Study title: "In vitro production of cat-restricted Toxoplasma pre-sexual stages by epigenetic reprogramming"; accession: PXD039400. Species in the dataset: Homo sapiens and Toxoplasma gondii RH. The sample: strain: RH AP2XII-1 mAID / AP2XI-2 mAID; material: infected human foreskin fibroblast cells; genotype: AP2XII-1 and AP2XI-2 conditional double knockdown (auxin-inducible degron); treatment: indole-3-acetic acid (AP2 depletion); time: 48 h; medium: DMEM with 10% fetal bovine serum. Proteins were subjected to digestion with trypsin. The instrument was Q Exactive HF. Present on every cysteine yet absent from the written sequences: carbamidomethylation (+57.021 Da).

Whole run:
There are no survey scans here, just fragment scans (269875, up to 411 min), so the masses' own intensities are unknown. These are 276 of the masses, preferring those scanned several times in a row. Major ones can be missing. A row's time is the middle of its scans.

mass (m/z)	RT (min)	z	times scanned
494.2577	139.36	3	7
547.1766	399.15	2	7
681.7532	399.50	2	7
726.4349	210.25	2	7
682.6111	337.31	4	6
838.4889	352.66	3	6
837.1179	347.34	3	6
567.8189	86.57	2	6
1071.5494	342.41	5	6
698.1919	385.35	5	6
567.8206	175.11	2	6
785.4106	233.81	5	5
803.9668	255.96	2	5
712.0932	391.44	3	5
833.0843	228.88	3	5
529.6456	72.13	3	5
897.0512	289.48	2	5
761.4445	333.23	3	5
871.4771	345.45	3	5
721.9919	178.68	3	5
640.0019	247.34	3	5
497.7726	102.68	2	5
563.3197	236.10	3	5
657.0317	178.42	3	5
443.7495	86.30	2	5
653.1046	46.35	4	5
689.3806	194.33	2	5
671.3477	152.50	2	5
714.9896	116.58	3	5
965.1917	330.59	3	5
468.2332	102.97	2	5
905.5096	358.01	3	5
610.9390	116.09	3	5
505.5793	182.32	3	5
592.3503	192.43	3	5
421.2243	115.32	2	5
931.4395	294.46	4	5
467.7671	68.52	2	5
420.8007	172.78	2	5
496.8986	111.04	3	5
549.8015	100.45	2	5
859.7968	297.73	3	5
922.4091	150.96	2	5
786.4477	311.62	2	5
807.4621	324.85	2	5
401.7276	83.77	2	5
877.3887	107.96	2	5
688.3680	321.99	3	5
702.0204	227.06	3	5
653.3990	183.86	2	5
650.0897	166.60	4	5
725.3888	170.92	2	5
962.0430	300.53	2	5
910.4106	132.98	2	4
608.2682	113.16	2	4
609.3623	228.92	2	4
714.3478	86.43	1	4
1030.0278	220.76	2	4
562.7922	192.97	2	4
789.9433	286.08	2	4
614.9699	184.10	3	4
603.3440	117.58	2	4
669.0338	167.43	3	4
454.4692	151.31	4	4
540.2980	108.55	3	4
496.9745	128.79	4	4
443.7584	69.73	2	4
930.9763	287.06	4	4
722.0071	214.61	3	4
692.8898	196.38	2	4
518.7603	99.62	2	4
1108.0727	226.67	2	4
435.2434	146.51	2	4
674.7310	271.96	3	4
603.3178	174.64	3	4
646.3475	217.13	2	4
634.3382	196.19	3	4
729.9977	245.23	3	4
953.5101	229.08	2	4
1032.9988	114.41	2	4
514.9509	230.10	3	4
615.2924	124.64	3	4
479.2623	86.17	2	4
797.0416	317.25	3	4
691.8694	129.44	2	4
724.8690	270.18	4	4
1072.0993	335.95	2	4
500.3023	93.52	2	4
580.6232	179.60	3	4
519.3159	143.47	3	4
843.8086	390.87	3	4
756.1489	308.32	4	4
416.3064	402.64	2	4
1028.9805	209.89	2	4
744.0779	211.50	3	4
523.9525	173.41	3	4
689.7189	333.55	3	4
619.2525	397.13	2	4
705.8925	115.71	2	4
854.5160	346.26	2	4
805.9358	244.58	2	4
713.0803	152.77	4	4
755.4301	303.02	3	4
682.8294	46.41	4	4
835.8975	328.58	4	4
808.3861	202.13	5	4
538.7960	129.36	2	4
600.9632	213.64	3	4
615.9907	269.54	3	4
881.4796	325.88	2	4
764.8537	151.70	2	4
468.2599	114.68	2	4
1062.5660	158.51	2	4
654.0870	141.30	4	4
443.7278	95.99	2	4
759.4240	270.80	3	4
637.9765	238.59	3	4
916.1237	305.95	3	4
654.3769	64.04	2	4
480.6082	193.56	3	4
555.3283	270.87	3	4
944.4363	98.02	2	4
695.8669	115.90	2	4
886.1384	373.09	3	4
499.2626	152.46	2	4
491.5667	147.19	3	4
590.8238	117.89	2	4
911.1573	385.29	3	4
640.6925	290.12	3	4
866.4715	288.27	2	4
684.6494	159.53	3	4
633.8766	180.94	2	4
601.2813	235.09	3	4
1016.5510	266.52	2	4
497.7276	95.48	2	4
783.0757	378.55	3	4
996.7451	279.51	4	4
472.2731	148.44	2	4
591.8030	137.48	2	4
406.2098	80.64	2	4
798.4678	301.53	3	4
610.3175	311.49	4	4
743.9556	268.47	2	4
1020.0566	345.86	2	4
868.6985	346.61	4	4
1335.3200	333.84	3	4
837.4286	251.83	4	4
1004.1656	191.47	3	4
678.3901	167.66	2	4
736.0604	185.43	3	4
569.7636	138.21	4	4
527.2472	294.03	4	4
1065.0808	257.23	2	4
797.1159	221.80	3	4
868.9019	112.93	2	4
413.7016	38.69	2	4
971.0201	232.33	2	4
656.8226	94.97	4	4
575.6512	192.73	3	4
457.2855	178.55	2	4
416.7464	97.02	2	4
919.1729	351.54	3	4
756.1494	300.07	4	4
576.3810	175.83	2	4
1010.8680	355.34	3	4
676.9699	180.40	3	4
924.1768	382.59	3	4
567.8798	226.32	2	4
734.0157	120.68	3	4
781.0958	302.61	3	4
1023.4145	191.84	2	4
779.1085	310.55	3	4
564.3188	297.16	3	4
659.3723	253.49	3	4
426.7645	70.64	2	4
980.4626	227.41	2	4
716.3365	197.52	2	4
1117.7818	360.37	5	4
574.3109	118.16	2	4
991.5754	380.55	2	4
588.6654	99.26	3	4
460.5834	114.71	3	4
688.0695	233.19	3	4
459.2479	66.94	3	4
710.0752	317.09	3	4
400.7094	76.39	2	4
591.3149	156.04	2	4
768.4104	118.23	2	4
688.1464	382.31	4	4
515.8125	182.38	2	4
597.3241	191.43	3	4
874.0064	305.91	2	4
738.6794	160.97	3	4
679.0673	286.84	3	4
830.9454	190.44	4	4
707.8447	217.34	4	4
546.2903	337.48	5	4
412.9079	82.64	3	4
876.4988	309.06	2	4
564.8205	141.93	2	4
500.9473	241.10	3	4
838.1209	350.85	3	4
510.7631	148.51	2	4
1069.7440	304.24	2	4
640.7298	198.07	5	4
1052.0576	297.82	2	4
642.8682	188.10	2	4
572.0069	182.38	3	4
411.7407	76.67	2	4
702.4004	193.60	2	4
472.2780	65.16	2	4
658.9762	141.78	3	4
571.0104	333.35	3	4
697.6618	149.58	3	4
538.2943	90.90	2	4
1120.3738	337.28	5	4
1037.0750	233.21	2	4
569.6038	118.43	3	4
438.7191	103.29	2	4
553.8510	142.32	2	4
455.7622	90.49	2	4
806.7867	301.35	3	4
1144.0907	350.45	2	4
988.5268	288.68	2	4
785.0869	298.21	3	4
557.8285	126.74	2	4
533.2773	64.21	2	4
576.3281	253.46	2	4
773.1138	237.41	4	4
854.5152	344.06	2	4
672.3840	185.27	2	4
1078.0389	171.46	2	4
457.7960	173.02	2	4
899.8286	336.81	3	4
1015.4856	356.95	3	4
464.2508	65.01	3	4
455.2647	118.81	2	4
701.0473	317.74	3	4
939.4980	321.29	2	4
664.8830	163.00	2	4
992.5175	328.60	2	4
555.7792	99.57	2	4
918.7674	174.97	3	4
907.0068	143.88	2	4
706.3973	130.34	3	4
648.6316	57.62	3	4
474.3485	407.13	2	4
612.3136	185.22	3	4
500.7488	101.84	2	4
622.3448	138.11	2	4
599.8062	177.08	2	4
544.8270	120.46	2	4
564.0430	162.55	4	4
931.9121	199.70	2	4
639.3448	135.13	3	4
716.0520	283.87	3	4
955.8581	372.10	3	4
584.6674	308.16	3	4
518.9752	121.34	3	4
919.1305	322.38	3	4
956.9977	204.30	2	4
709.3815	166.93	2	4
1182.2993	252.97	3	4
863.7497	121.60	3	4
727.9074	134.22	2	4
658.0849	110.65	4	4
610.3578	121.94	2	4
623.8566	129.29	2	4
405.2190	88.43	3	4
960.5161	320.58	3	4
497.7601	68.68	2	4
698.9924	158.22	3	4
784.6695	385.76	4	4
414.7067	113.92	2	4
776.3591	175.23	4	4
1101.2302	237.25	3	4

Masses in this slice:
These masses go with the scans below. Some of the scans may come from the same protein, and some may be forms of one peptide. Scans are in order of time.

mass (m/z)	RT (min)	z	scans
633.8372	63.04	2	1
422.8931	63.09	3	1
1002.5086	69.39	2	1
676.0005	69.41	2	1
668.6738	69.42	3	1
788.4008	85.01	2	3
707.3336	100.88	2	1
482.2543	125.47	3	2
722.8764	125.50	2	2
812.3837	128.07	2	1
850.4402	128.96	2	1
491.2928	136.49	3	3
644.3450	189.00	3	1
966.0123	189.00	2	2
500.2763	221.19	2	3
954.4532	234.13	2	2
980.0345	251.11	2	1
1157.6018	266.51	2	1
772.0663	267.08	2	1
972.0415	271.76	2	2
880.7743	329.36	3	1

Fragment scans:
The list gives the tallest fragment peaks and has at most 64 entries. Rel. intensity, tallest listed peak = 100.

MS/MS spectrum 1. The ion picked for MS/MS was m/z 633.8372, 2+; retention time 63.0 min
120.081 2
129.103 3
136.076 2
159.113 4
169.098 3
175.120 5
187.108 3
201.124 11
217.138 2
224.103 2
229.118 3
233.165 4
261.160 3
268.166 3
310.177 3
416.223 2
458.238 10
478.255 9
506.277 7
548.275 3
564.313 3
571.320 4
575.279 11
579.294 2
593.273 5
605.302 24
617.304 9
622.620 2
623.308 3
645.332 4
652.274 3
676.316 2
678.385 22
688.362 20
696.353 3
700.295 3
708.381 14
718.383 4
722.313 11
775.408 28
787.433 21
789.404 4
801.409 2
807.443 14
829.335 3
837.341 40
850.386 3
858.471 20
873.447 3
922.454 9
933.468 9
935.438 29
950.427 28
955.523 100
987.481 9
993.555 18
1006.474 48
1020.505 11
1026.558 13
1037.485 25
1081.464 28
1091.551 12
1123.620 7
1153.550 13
Leading candidate: LCSVVHLPADR
Estimated confidence: fairly high, 90%
From: Uncharacterized protein (TGRH88_051270, A0A7J6JVZ3, Toxoplasma gondii)
Ions assigned: 175.120: y1 | 458.238: y4 | 571.320: y5 | 696.353: b6 | 708.381: y6 | 807.443: y7 | 993.555: y9
Probable second peptide in the scan: LFACGIGSTANR, charge 2, m/z 633.82; its peaks: 261.160: b2 | 605.302: y6 | 718.383: y7 | 775.408: y8 | 935.438: y9 | 1006.474: y10 | 1153.550: y11

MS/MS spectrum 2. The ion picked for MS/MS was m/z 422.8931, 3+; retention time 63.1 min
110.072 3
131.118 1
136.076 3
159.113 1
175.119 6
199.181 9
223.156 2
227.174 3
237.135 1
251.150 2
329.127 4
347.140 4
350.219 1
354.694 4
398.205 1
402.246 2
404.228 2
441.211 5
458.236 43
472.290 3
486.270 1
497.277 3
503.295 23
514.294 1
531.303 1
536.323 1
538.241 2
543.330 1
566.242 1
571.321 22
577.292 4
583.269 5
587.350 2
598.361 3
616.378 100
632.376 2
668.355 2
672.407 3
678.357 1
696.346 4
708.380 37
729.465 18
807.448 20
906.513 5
Same neutral mass as scan 1, at another charge and at about the same time. Shared peaks include scan 1's b6, y1, y4, y5, y6 and y7.
Leading candidate: LCSVVHLPADR
Estimated confidence: high, 99%
From: Uncharacterized protein (TGRH88_051270, A0A7J6JVZ3, Toxoplasma gondii)
Ions assigned: 110.072: imm. H | 175.119: y1 | 223.156: int HL-28 | 237.135: int VH | 251.150: int HL | 329.127: int CSV-18 | 347.140: int CSV | 350.219: int VHL | 354.694: y6^2 | 404.228: y7^2 | 441.211: y4-17 | 458.236: y4 | 497.277: y9^2 | 571.321: y5 | 577.292: y10^2 | 668.355: a6 | 696.346: b6 | 708.380: y6 | 807.448: y7 | 906.513: y8

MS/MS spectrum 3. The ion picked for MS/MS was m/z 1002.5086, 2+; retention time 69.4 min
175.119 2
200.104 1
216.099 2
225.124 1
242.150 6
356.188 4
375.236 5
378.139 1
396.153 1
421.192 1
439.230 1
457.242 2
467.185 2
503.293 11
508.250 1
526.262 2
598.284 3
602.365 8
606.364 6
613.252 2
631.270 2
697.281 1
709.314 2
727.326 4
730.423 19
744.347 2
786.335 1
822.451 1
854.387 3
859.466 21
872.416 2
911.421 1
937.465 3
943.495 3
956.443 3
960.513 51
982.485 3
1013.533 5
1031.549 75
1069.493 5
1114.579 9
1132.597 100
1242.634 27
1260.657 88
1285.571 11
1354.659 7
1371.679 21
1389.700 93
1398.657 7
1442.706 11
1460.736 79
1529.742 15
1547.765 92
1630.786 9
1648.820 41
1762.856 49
Leading candidate: LQNTSAEQTATEQVQSLR
Estimated confidence: high, 99%
From: Uncharacterized protein (TGRH88_051270, A0A7J6JVZ3, Toxoplasma gondii)
Ions assigned: 175.119: y1 | 216.099: int NT | 225.124: b2-17 | 242.150: b2 | 375.236: y3 | 439.230: b4-18 | 457.242: b4 | 503.293: y4 | 526.262: b5-18 | 598.284: b6-17 | 602.365: y5 | 727.326: b7-17 | 730.423: y6 | 744.347: b7 | 859.466: y7 | 872.416: b8 | 943.495: y8-17 | 956.443: b9-17 | 960.513: y8 | 1013.533: y9-18 | 1031.549: y9 | 1114.579: y10-18 | 1132.597: y10 | 1260.657: y11 | 1371.679: y12-18 | 1389.700: y12 | 1460.736: y13 | 1547.765: y14 | 1648.820: y15 | 1762.856: y16

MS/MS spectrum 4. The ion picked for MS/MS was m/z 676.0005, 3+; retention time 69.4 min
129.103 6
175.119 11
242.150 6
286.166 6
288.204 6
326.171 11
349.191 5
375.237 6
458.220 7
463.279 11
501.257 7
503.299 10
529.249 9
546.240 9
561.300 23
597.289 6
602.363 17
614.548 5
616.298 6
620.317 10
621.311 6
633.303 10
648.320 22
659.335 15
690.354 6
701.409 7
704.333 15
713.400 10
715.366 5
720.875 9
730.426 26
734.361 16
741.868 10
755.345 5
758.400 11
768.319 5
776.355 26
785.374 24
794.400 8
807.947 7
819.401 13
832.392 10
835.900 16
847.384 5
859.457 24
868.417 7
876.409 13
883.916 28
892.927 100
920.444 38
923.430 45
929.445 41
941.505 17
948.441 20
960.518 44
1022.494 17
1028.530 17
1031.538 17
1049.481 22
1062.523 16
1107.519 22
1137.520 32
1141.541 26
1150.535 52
Relative to scan 3, this peptide measures about 21.98 Da heavier. Shared peaks include scan 3's y1, y3, y4, y5, y6, y7, y8 and y9.
Leading candidate: LQNTSAEQTATEQVQSLR with a sodium ion in place of a proton (+21.982 Da); the site is not settled
Estimated confidence: fairly high, 90%
From: Uncharacterized protein (TGRH88_051270, A0A7J6JVZ3, Toxoplasma gondii)
Ions assigned: 175.119: y1 | 242.150: b2 | 288.204: y2 | 375.237: y3 | 503.299: y4 | 597.289: b6-18 | 602.363: y5 | 713.400: y6-17 | 730.426: y6 | 741.868: y13^2 | 785.374: y14^2 | 835.900: y15^2 | 859.457: y7 | 883.916: y16-18^2 | 892.927: y16^2 | 948.441: y17-17^2 | 960.518: y8 | 1031.538: y9

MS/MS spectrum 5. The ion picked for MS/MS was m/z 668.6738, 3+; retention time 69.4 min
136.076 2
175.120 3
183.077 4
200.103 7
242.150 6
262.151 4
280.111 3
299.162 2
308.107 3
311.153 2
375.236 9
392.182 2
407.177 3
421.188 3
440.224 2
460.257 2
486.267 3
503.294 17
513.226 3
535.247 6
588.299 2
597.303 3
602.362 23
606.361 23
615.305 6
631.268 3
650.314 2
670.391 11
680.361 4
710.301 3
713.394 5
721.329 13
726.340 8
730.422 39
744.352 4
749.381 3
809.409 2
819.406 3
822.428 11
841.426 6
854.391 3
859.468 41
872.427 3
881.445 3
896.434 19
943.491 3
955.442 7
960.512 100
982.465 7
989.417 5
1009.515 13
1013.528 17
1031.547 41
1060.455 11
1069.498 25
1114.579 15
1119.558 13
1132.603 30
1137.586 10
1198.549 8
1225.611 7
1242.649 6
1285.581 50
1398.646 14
The same neutral mass as scan 3, at another charge and at about the same time. Shared peaks include that scan's y3, y4, y5, y6, y7, y8, y9 and y10.
Leading candidate: LQNTSAEQTATEQVQSLR
Estimated confidence: high, 99%
From: Uncharacterized protein (TGRH88_051270, A0A7J6JVZ3, Toxoplasma gondii)
Ions assigned: 175.120: y1 | 242.150: b2 | 375.236: y3 | 486.267: y4-17 | 503.294: y4 | 597.303: b6-18 | 602.362: y5 | 615.305: b6 | 713.394: y6-17 | 726.340: b7-18 | 730.422: y6 | 744.352: b7 | 859.468: y7 | 943.491: y8-17 | 955.442: b9-18 | 960.512: y8 | 1013.528: y9-18 | 1031.547: y9 | 1114.579: y10-18 | 1132.603: y10 | 1242.649: y11-18

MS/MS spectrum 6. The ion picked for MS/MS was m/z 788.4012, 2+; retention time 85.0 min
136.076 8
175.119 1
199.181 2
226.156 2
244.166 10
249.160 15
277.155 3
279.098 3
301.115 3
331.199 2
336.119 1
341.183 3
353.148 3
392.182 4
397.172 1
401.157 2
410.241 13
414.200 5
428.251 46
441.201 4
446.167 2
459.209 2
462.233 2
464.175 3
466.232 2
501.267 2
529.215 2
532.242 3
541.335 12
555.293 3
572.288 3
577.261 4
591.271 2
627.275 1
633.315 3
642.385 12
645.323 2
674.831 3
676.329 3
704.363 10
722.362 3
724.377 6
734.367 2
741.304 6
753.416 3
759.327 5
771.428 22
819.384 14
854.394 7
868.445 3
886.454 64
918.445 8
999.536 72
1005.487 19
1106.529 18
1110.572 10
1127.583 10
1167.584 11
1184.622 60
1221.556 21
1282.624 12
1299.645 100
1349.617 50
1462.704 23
Leading candidate: IYDGQLDETLPSPK
Estimated confidence: high, 99%
From: Uncharacterized protein (TGRH88_051270, A0A7J6JVZ3, Toxoplasma gondii)
Ions assigned: 136.076: imm. Y | 226.156: y2-18 | 244.166: y2 | 249.160: a2 | 277.155: b2 | 279.098: int YD | 301.115: int DGQ | 331.199: y3 | 336.119: int YDG | 392.182: b3 | 410.241: y4-18 | 414.200: int DGQL | 428.251: y4 | 459.209: int LDET | 464.175: int YDGQ | 541.335: y5 | 555.293: y10-18^2 | 577.261: b5 | 642.385: y6 | 753.416: y7-18 | 771.428: y7 | 868.445: y8-18 | 886.454: y8 | 999.536: y9 | 1110.572: y10-17 | 1167.584: y11-17 | 1184.622: y11 | 1282.624: y12-17 | 1299.645: y12 | 1462.704: y13
Probable second peptide in the scan: ILGADTSVDLEETGR, charge 2, m/z 788.40; its peaks: 175.119: y1 | 462.233: y4 | 591.271: y5 | 704.363: y6 | 819.384: y7 | 1005.487: y9 | 1106.529: y10 | 1221.556: y11 | 1349.617: y13

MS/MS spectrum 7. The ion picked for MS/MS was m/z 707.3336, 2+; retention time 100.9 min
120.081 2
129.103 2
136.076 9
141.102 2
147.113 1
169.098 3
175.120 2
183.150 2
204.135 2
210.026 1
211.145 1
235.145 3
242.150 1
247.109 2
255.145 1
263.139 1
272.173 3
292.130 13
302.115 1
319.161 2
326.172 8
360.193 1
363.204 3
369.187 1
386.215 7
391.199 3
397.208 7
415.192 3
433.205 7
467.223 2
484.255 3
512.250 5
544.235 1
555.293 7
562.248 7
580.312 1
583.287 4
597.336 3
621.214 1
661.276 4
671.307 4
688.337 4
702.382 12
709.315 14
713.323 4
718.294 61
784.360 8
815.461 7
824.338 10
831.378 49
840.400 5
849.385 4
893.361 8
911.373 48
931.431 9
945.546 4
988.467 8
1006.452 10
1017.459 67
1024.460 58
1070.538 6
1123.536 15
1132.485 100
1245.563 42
Leading candidate: APIDWIGCDNPR
Estimated confidence: high, 99%
From: Rhoptry kinase family protein ROP39 (BN1205_072800, V4Z9F7, Toxoplasma gondii)
Ions assigned: 141.102: a2 | 169.098: b2 | 175.120: y1 | 183.150: int PI-28 | 211.145: int PI | 255.145: y2-17 | 272.173: y2 | 302.115: int DW | 326.172: int PID | 369.187: y3-17 | 386.215: y3 | 397.208: b4 | 512.250: int PIDW | 555.293: a5 | 583.287: b5 | 661.276: y5 | 718.294: y6 | 831.378: y7 | 1017.459: y8 | 1132.485: y9 | 1245.563: y10

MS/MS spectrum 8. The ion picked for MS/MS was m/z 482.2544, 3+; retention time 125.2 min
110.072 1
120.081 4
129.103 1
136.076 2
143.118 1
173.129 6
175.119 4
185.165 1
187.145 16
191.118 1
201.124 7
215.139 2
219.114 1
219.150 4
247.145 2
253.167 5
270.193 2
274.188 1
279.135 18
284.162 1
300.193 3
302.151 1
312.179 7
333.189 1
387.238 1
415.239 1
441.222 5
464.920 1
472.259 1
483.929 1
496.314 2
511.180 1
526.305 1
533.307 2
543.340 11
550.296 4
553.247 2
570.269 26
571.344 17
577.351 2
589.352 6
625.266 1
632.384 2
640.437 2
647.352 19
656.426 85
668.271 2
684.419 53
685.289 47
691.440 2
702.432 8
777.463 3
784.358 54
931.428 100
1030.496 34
Leading candidate: TLSLVFVDEEHR
Estimated confidence: high, 99%
From: Uncharacterized protein (TGRH88_051270, A0A7J6JVZ3, Toxoplasma gondii)
Ions assigned: 110.072: imm. H | 120.081: imm. F | 173.129: int LS-28 | 175.119: y1 | 187.145: a2 | 201.124: int LS | 215.139: b2 | 219.150: int VF-28 | 247.145: int VF | 284.162: b3-18 | 300.193: int SLV | 312.179: y2 | 441.222: y3 | 496.314: b5-18 | 511.180: int DEEH | 570.269: y4 | 668.271: y5-17 | 685.289: y5 | 784.358: y6 | 931.428: y7 | 1030.496: y8

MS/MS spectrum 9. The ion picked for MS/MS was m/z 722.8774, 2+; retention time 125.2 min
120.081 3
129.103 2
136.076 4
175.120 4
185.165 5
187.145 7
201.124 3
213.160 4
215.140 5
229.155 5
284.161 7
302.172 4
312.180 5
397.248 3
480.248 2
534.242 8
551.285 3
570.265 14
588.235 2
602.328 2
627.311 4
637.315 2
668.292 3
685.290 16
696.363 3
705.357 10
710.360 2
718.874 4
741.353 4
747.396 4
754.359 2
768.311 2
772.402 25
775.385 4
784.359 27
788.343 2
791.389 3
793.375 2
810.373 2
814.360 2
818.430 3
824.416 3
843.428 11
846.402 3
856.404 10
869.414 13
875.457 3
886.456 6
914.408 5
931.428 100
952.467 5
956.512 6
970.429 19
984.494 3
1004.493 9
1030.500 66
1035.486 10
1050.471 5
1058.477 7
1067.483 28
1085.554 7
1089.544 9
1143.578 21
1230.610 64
Same neutral mass as scan 8, at another charge and at about the same time. Recurring here: that scan's b2, y1, y2, y4, y5, y6, y7 and y8.
Leading candidate: TLSLVFVDEEHR
Estimated confidence: high, 99%
From: Uncharacterized protein (TGRH88_051270, A0A7J6JVZ3, Toxoplasma gondii)
Ions assigned: 120.081: imm. F | 175.120: y1 | 187.145: a2 | 201.124: int LS | 215.140: b2 | 284.161: b3-18 | 302.172: b3 | 312.180: y2 | 397.248: b4-18 | 570.265: y4 | 685.290: y5 | 784.359: y6 | 914.408: y7-17 | 931.428: y7 | 1030.500: y8 | 1143.578: y9 | 1230.610: y10
Probable second peptide in the scan: VLYPNDNFFEGK, charge 2, m/z 721.85; its peaks: 213.160: b2 | 480.248: y4 | 627.311: y5 | 970.429: y8 | 1067.483: y9

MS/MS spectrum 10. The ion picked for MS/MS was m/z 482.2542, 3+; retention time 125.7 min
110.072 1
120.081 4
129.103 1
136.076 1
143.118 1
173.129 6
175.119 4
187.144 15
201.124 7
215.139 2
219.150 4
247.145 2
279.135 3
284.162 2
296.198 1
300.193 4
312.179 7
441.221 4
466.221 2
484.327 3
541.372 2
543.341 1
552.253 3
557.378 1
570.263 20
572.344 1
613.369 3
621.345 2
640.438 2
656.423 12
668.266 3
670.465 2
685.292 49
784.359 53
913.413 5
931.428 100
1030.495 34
Same neutral mass as scan 9, in a different charge state and at about the same time. Recurring here: that scan's b2, y1, y2, y4, y5, y6, y7 and y8.
Leading candidate: TLSLVFVDEEHR
Estimated confidence: high, 99%
From: Uncharacterized protein (TGRH88_051270, A0A7J6JVZ3, Toxoplasma gondii)
Ions assigned: 110.072: imm. H | 120.081: imm. F | 173.129: int LS-28 | 175.119: y1 | 187.144: a2 | 201.124: int LS | 215.139: b2 | 219.150: int VF-28 | 247.145: int VF | 284.162: b3-18 | 300.193: int SLV | 312.179: y2 | 441.221: y3 | 466.221: y7^2 | 552.253: y4-18 | 570.263: y4 | 668.266: y5-17 | 685.292: y5 | 784.359: y6 | 913.413: y7-18 | 931.428: y7 | 1030.495: y8

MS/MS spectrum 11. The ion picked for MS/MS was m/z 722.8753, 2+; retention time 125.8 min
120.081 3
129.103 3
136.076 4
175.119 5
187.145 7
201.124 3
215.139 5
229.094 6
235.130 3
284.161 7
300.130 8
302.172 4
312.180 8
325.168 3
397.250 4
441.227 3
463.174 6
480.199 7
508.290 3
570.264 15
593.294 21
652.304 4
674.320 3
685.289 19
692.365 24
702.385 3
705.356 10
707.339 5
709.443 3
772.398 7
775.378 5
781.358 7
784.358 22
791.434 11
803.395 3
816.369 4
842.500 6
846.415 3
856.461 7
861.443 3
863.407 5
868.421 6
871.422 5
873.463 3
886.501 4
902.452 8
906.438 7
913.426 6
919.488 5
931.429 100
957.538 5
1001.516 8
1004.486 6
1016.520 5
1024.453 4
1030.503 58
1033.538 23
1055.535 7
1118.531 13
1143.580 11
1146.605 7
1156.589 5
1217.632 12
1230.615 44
Same precursor as scan 9. Shared peaks include that scan's y2, y4, y5, y6, y7, y8, y9 and y10.
Leading candidate: TLSLVFVDEEHR
Estimated confidence: high, 99%
From: Uncharacterized protein (TGRH88_051270, A0A7J6JVZ3, Toxoplasma gondii)
Ions assigned: 120.081: imm. F | 175.119: y1 | 187.145: a2 | 201.124: int LS | 215.139: b2 | 284.161: b3-18 | 302.172: b3 | 312.180: y2 | 397.250: b4-18 | 570.264: y4 | 685.289: y5 | 784.358: y6 | 913.426: y7-18 | 931.429: y7 | 1030.503: y8 | 1143.580: y9 | 1230.615: y10

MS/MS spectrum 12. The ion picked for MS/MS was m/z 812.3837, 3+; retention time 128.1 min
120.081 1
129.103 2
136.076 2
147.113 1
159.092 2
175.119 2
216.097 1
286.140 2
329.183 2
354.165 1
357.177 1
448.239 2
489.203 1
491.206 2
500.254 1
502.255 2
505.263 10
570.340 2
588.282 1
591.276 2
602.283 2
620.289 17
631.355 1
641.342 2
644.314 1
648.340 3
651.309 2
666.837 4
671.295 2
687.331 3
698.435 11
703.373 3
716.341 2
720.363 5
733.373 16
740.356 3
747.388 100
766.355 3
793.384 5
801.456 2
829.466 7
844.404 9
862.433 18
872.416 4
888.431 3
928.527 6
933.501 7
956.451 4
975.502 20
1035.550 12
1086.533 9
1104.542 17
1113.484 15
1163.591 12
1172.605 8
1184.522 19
Leading candidate: no confident match
Part of the spectrum fits: VGEATETALTCLVEK, charge 2, m/z 810.91; its peaks: 147.113: y1 | 286.140: b3 | 357.177: b4 | 648.340: y5 | 933.501: y8 | 1163.591: y10

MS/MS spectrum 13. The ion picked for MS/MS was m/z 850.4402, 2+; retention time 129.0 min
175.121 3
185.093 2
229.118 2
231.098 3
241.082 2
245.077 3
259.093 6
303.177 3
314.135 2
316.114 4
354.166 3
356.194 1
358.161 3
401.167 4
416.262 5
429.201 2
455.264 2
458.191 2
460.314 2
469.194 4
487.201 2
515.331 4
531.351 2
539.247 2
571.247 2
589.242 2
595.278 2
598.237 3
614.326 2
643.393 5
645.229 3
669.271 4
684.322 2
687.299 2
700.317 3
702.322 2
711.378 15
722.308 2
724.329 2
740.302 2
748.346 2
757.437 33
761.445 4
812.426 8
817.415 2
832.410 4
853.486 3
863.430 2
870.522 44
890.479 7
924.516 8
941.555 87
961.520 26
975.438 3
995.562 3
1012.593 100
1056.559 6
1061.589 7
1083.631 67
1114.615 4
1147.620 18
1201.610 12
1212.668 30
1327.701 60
Leading candidate: EEIDEAAALNQVIQR as its M+1 isotope
Estimated confidence: high, 99%
From: Uncharacterized protein (TGRH88_051270, A0A7J6JVZ3, Toxoplasma gondii)
Ions assigned: 175.121: y1 | 229.118: int ID | 231.098: a2 | 241.082: b2-18 | 245.077: int DE | 259.093: b2 | 303.177: y2 | 316.114: int DEA | 354.166: b3-18 | 356.194: int LNQ | 358.161: int EID | 416.262: y3 | 429.201: int IDEA | 455.264: int LNQV | 469.194: b4-18 | 487.201: b4 | 515.331: y4 | 598.237: b5-18 | 643.393: y5 | 669.271: b6-18 | 740.302: b7-18 | 757.437: y6 | 853.486: y7-17 | 870.522: y7 | 924.516: y8-17 | 941.555: y8 | 995.562: y9-17 | 1012.593: y9 | 1083.631: y10 | 1212.668: y11 | 1327.701: y12

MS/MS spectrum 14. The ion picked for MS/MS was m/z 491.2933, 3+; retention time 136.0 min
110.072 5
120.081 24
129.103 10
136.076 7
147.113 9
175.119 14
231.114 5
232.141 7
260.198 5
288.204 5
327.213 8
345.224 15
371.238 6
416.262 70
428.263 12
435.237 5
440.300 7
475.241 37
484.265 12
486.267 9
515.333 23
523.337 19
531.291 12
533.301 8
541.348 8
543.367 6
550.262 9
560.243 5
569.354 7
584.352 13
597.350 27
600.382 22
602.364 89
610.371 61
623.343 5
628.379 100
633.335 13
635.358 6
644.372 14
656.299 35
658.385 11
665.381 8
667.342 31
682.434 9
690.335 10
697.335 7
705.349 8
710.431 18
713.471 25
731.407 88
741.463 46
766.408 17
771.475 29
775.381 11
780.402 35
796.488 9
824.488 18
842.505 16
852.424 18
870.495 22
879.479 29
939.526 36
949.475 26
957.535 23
Leading candidate: RVALTSIESVALGR
Estimated confidence: high, 99%
From: Uncharacterized protein (TGRH88_051270, A0A7J6JVZ3, Toxoplasma gondii)
Ions assigned: 175.119: y1 | 232.141: y2 | 327.213: b3 | 345.224: y3 | 371.238: b7^2 | 416.262: y4 | 440.300: b4 | 515.333: y5 | 523.337: b5-18 | 541.348: b5 | 584.352: y6-18 | 600.382: a6 | 602.364: y6 | 610.371: b6-18 | 628.379: b6 | 658.385: y13^2 | 713.471: a7 | 731.407: y7 | 741.463: b7 | 842.505: a8 | 870.495: b8 | 939.526: b9-18 | 957.535: b9

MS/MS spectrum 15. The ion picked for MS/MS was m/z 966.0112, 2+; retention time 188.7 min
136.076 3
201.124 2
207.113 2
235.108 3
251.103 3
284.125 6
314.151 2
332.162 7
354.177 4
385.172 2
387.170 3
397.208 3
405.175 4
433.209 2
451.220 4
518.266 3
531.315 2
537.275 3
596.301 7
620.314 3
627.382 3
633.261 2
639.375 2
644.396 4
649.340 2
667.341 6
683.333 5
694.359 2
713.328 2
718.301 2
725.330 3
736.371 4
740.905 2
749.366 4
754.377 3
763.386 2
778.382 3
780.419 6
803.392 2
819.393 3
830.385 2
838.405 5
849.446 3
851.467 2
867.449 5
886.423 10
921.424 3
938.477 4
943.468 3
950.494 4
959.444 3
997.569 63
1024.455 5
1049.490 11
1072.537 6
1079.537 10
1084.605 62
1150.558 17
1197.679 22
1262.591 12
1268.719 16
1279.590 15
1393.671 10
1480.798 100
Leading candidate: YSVTPDALSPQQLEALAK
Estimated confidence: fairly high, 90%
From: Uncharacterized protein (TGRH88_051270, A0A7J6JVZ3, Toxoplasma gondii)
Ions assigned: 136.076: imm. Y | 201.124: y2-17 | 251.103: b2 | 284.125: int PDA | 332.162: b3-18 | 354.177: int PQQ | 385.172: int TPDA | 397.208: int PDAL | 433.209: b4-18 | 451.220: b4 | 531.315: y5 | 596.301: int PQQLE | 644.396: y6 | 667.341: int PQQLEA | 740.905: y14^2 | 997.569: y9 | 1084.605: y10 | 1197.679: y11 | 1268.719: y12 | 1480.798: y14

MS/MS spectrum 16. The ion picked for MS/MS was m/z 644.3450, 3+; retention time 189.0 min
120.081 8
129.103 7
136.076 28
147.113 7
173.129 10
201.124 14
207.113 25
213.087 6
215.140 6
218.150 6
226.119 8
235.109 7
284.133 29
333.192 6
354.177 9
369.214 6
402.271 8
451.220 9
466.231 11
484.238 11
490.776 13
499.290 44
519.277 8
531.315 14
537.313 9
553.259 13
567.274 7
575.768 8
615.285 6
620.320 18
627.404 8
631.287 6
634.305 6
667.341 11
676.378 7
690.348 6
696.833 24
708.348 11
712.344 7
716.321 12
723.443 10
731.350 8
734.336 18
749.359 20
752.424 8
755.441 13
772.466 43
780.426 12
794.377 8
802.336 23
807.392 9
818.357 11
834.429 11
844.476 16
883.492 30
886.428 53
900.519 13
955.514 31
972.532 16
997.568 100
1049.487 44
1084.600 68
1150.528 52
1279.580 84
The same neutral mass as scan 15, in a different charge state and at about the same time. Shared peaks include that scan's b4, y5, y9 and y10.
Leading candidate: YSVTPDALSPQQLEALAK
Estimated confidence: high, 99%
From: Uncharacterized protein (TGRH88_051270, A0A7J6JVZ3, Toxoplasma gondii)
Ions assigned: 129.103: y1-18 | 136.076: imm. Y | 147.113: y1 | 201.124: y2-17 | 218.150: y2 | 354.177: int PQQ | 369.214: int ALSP | 402.271: y4 | 451.220: b4 | 484.238: int PDALS | 490.776: y9-17^2 | 499.290: y9^2 | 531.315: y5 | 667.341: int PQQLEA | 716.321: b7-18 | 734.336: b7 | 883.492: y8-17 | 900.519: y8 | 997.568: y9 | 1084.600: y10
Probable second peptide in the scan: AYTSIIETYHETWWK, charge 3, m/z 643.31; its peaks: 235.109: b2 | 333.192: y2 | 620.320: y4 | 749.359: y5 | 886.428: y6 | 1049.487: y7 | 1150.528: y8 | 1279.580: y9

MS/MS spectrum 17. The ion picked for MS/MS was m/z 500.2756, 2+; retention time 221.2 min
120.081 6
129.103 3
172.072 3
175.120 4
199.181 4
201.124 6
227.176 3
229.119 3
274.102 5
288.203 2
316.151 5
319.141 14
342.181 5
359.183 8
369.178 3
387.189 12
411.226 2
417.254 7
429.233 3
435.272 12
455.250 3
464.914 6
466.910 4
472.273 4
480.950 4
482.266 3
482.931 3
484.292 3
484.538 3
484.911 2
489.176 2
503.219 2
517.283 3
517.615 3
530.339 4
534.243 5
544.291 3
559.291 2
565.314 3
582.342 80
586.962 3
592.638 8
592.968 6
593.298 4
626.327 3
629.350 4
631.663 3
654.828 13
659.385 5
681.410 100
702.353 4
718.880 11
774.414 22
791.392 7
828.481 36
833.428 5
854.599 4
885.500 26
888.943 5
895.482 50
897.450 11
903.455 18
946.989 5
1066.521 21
Leading candidate: NGFVFFLR
Estimated confidence: high, 99%
From: Uncharacterized protein (TGRH88_051270, A0A7J6JVZ3, Toxoplasma gondii)
Ions assigned: 120.081: imm. F | 172.072: b2 | 175.120: y1 | 288.203: y2 | 319.141: b3 | 435.272: y3 | 565.314: y4-17 | 582.342: y4 | 681.410: y5 | 828.481: y6 | 885.500: y7

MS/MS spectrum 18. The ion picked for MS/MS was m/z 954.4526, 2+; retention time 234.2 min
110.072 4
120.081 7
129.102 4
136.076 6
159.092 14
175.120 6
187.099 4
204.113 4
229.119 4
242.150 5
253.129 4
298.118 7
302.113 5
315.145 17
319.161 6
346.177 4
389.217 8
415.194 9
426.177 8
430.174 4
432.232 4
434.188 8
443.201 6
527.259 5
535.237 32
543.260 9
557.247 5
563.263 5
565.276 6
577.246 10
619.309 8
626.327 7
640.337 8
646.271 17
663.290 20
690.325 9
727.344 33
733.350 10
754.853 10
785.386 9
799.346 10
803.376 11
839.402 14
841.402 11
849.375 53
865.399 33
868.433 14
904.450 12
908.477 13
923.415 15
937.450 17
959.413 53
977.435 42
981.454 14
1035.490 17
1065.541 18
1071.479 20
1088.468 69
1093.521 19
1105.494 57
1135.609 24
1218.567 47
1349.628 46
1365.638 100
Leading candidate: LDWQFLQQWQTDGDK
Estimated confidence: high, 99%
From: Rhoptry kinase family protein ROP39 (BN1205_072800, V4Z9F7, Toxoplasma gondii)
Ions assigned: 120.081: imm. F | 129.102: y1-18 | 159.092: imm. W | 229.119: b2 | 242.150: int LQ | 302.113: int DW | 315.145: int WQ | 319.161: y3 | 389.217: int QFL | 415.194: b3 | 430.174: int DWQ | 434.188: y4 | 443.201: int QQW | 535.237: y5 | 543.260: b4 | 646.271: y6-17 | 663.290: y6 | 690.325: b5 | 849.375: y7 | 959.413: y8-18 | 977.435: y8 | 1088.468: y9-17 | 1105.494: y9 | 1218.567: y10 | 1365.638: y11

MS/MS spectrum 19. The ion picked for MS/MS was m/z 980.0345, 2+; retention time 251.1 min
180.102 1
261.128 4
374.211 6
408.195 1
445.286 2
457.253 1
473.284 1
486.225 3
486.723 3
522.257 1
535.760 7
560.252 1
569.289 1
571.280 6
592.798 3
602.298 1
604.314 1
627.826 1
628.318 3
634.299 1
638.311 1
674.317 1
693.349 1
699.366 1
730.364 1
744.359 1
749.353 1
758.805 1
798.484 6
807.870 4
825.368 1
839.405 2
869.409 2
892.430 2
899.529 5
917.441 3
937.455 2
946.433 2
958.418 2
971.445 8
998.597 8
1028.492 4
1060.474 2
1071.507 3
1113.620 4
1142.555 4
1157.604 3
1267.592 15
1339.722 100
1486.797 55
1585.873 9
Leading candidate: IM(+15.99)LVFPEDVTPQVLVSR
Estimated confidence: high, 99%
From: Rhoptry kinase family protein ROP39 (BN1205_072800, V4Z9F7, Toxoplasma gondii)
Ions assigned: 261.128: b2 | 374.211: b3 | 445.286: a4 | 473.284: b4 | 798.484: y7 | 899.529: y8 | 998.597: y9 | 1113.620: y10 | 1339.722: y12 | 1486.797: y13 | 1585.873: y14

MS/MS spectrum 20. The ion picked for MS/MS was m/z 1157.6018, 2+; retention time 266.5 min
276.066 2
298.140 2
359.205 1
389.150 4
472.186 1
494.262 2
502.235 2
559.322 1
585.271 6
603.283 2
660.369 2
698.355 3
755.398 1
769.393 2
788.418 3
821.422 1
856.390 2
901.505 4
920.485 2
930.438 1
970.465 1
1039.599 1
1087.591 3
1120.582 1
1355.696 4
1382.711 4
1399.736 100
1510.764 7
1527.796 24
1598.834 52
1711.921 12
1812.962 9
Leading candidate: DCLLTIAQPTNWLQTSISPR
Estimated confidence: high, 99%
From: Uncharacterized protein (TGRH88_051270, A0A7J6JVZ3, Toxoplasma gondii)
Ions assigned: 276.066: b2 | 359.205: y3 | 389.150: b3 | 502.235: b4 | 559.322: y5 | 585.271: b5-18 | 603.283: b5 | 660.369: y6 | 698.355: b6-18 | 755.398: y13-18^2 | 769.393: b7-18 | 901.505: y8 | 1087.591: y9 | 1382.711: y12-17 | 1399.736: y12 | 1510.764: y13-17 | 1527.796: y13 | 1598.834: y14 | 1711.921: y15 | 1812.962: y16

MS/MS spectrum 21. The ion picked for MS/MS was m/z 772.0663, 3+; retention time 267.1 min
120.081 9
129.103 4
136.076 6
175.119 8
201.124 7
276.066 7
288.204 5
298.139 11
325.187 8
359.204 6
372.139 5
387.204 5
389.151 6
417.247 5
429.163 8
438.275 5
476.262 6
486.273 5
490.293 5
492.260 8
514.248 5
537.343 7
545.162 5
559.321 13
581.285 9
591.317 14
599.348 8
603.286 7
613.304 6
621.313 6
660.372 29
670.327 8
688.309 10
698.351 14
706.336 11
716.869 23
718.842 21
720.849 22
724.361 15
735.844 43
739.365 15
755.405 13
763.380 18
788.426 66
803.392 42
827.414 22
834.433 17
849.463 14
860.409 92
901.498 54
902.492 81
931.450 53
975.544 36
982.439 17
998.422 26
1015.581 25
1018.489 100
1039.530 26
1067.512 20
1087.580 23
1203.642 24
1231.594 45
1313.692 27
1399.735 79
The same neutral mass as scan 20, in a different charge state. Recurring here: scan 20's b3, b5, y3, y5, y6, y8, y9 and y12.
Leading candidate: DCLLTIAQPTNWLQTSISPR
Estimated confidence: high, 99%
From: Uncharacterized protein (TGRH88_051270, A0A7J6JVZ3, Toxoplasma gondii)
Ions assigned: 175.119: y1 | 276.066: b2 | 359.204: y3 | 387.204: int CLL | 389.151: b3 | 559.321: y5 | 603.286: b5 | 660.372: y6 | 698.351: b6-18 | 755.405: y13-18^2 | 788.426: y7 | 901.498: y8 | 1087.580: y9 | 1399.735: y12

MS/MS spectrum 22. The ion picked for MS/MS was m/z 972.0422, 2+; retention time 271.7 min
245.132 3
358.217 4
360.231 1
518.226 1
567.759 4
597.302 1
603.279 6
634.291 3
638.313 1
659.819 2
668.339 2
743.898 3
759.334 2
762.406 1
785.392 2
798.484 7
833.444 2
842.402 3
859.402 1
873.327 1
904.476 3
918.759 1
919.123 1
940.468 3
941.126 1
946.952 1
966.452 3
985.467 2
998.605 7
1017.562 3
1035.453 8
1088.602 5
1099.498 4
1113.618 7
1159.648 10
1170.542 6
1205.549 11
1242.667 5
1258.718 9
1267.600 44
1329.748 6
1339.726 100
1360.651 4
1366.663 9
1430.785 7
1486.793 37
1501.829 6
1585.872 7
Against scan 19, the neutral mass is about 15.98 Da lighter. Recurring here: scan 19's y7, y9, y10, y12, y13 and y14. Shifted by that mass: that scan's b3 to 358.217.
Leading candidate: IMLVFPEDVTPQVLVSR
Estimated confidence: high, 99%
From: Rhoptry kinase family protein ROP39 (BN1205_072800, V4Z9F7, Toxoplasma gondii)
Ions assigned: 245.132: b2 | 358.217: b3 | 360.231: int LVF | 743.898: y13^2 | 798.484: y7 | 998.605: y9 | 1113.618: y10 | 1339.726: y12 | 1486.793: y13 | 1585.872: y14

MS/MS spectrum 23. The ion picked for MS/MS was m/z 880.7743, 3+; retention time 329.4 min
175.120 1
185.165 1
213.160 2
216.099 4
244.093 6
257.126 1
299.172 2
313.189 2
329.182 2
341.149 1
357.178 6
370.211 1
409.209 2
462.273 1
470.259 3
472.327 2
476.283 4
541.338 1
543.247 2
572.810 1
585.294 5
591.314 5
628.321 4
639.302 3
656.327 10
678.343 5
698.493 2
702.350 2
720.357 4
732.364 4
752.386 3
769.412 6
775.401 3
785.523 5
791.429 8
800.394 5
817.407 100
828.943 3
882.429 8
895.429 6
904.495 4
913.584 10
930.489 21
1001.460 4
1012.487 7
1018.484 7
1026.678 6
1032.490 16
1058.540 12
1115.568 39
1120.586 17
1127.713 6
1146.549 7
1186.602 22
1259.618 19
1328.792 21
Leading candidate: DQLLDAIENIEAEAGQLPEDTVTR
Estimated confidence: high, 99%
From: Uncharacterized protein (TGRH88_051270, A0A7J6JVZ3, Toxoplasma gondii)
Ions assigned: 175.120: y1 | 216.099: a2 | 244.093: b2 | 257.126: int AGQ | 299.172: int GQL | 329.182: a3 | 357.178: b3 | 370.211: int AGQL | 409.209: y7^2 | 470.259: b4 | 476.283: y4 | 585.294: b5 | 591.314: y5 | 639.302: b6-17 | 656.327: b6 | 702.350: y6-18 | 720.357: y6 | 752.386: b7-17 | 769.412: b7 | 800.394: y7-17 | 817.407: y7 | 930.489: y8 | 1012.487: b9 | 1058.540: y9 | 1115.568: y10 | 1186.602: y11
Probable second peptide in the scan: AVVYSNTIQSIIAIIR, charge 2, m/z 881.02; its peaks: 472.327: y4 | 698.493: y6 | 785.523: y7 | 913.584: y8 | 1127.713: y10 | 1328.792: y12

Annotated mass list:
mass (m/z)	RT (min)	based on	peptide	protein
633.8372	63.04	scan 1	LCSVVHLPADR	Uncharacterized protein (A0A7J6JVZ3)
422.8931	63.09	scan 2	LCSVVHLPADR	Uncharacterized protein (A0A7J6JVZ3)
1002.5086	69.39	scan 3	LQNTSAEQTATEQVQSLR	Uncharacterized protein (A0A7J6JVZ3)
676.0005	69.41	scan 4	LQNTSAEQTATEQVQSLR + a sodium ion in place of a proton (+21.982 Da) (site open)	Uncharacterized protein (A0A7J6JVZ3)
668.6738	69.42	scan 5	LQNTSAEQTATEQVQSLR	Uncharacterized protein (A0A7J6JVZ3)
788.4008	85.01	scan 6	IYDGQLDETLPSPK	Uncharacterized protein (A0A7J6JVZ3)
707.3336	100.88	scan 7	APIDWIGCDNPR	Rhoptry kinase family protein ROP39 (V4Z9F7)
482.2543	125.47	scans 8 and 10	TLSLVFVDEEHR	Uncharacterized protein (A0A7J6JVZ3)
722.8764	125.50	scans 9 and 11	TLSLVFVDEEHR	Uncharacterized protein (A0A7J6JVZ3)
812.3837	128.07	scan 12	unassigned	-
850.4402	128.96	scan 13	EEIDEAAALNQVIQR as its M+1 isotope	Uncharacterized protein (A0A7J6JVZ3)
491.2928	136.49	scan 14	RVALTSIESVALGR	Uncharacterized protein (A0A7J6JVZ3)
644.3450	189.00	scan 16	YSVTPDALSPQQLEALAK	Uncharacterized protein (A0A7J6JVZ3)
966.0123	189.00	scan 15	YSVTPDALSPQQLEALAK	Uncharacterized protein (A0A7J6JVZ3)
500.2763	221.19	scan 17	NGFVFFLR	Uncharacterized protein (A0A7J6JVZ3)
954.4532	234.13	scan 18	LDWQFLQQWQTDGDK	Rhoptry kinase family protein ROP39 (V4Z9F7)
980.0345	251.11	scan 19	IM(+15.99)LVFPEDVTPQVLVSR	Rhoptry kinase family protein ROP39 (V4Z9F7)
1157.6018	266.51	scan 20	DCLLTIAQPTNWLQTSISPR	Uncharacterized protein (A0A7J6JVZ3)
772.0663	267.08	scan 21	DCLLTIAQPTNWLQTSISPR	Uncharacterized protein (A0A7J6JVZ3)
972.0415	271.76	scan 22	IMLVFPEDVTPQVLVSR	Rhoptry kinase family protein ROP39 (V4Z9F7)
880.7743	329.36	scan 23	DQLLDAIENIEAEAGQLPEDTVTR	Uncharacterized protein (A0A7J6JVZ3)

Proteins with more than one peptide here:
- Scans 1, 2, 3, 4, 5, 6, 8, 9, 10, 11, 13, 14, 15, 16, 17, 20, 21 and 23: 10 peptides of Uncharacterized protein (TGRH88_051270, A0A7J6JVZ3, Toxoplasma gondii). These scans cover residues 69-86, 130-186, 290-323 and 335-379 of its 394 residues.
- Scans 7, 18, 19 and 22: 3 peptides of Rhoptry kinase family protein ROP39 (BN1205_072800, V4Z9F7, Toxoplasma gondii). These scans cover residues 130-144, 314-330 and 518-529 of its 588 residues.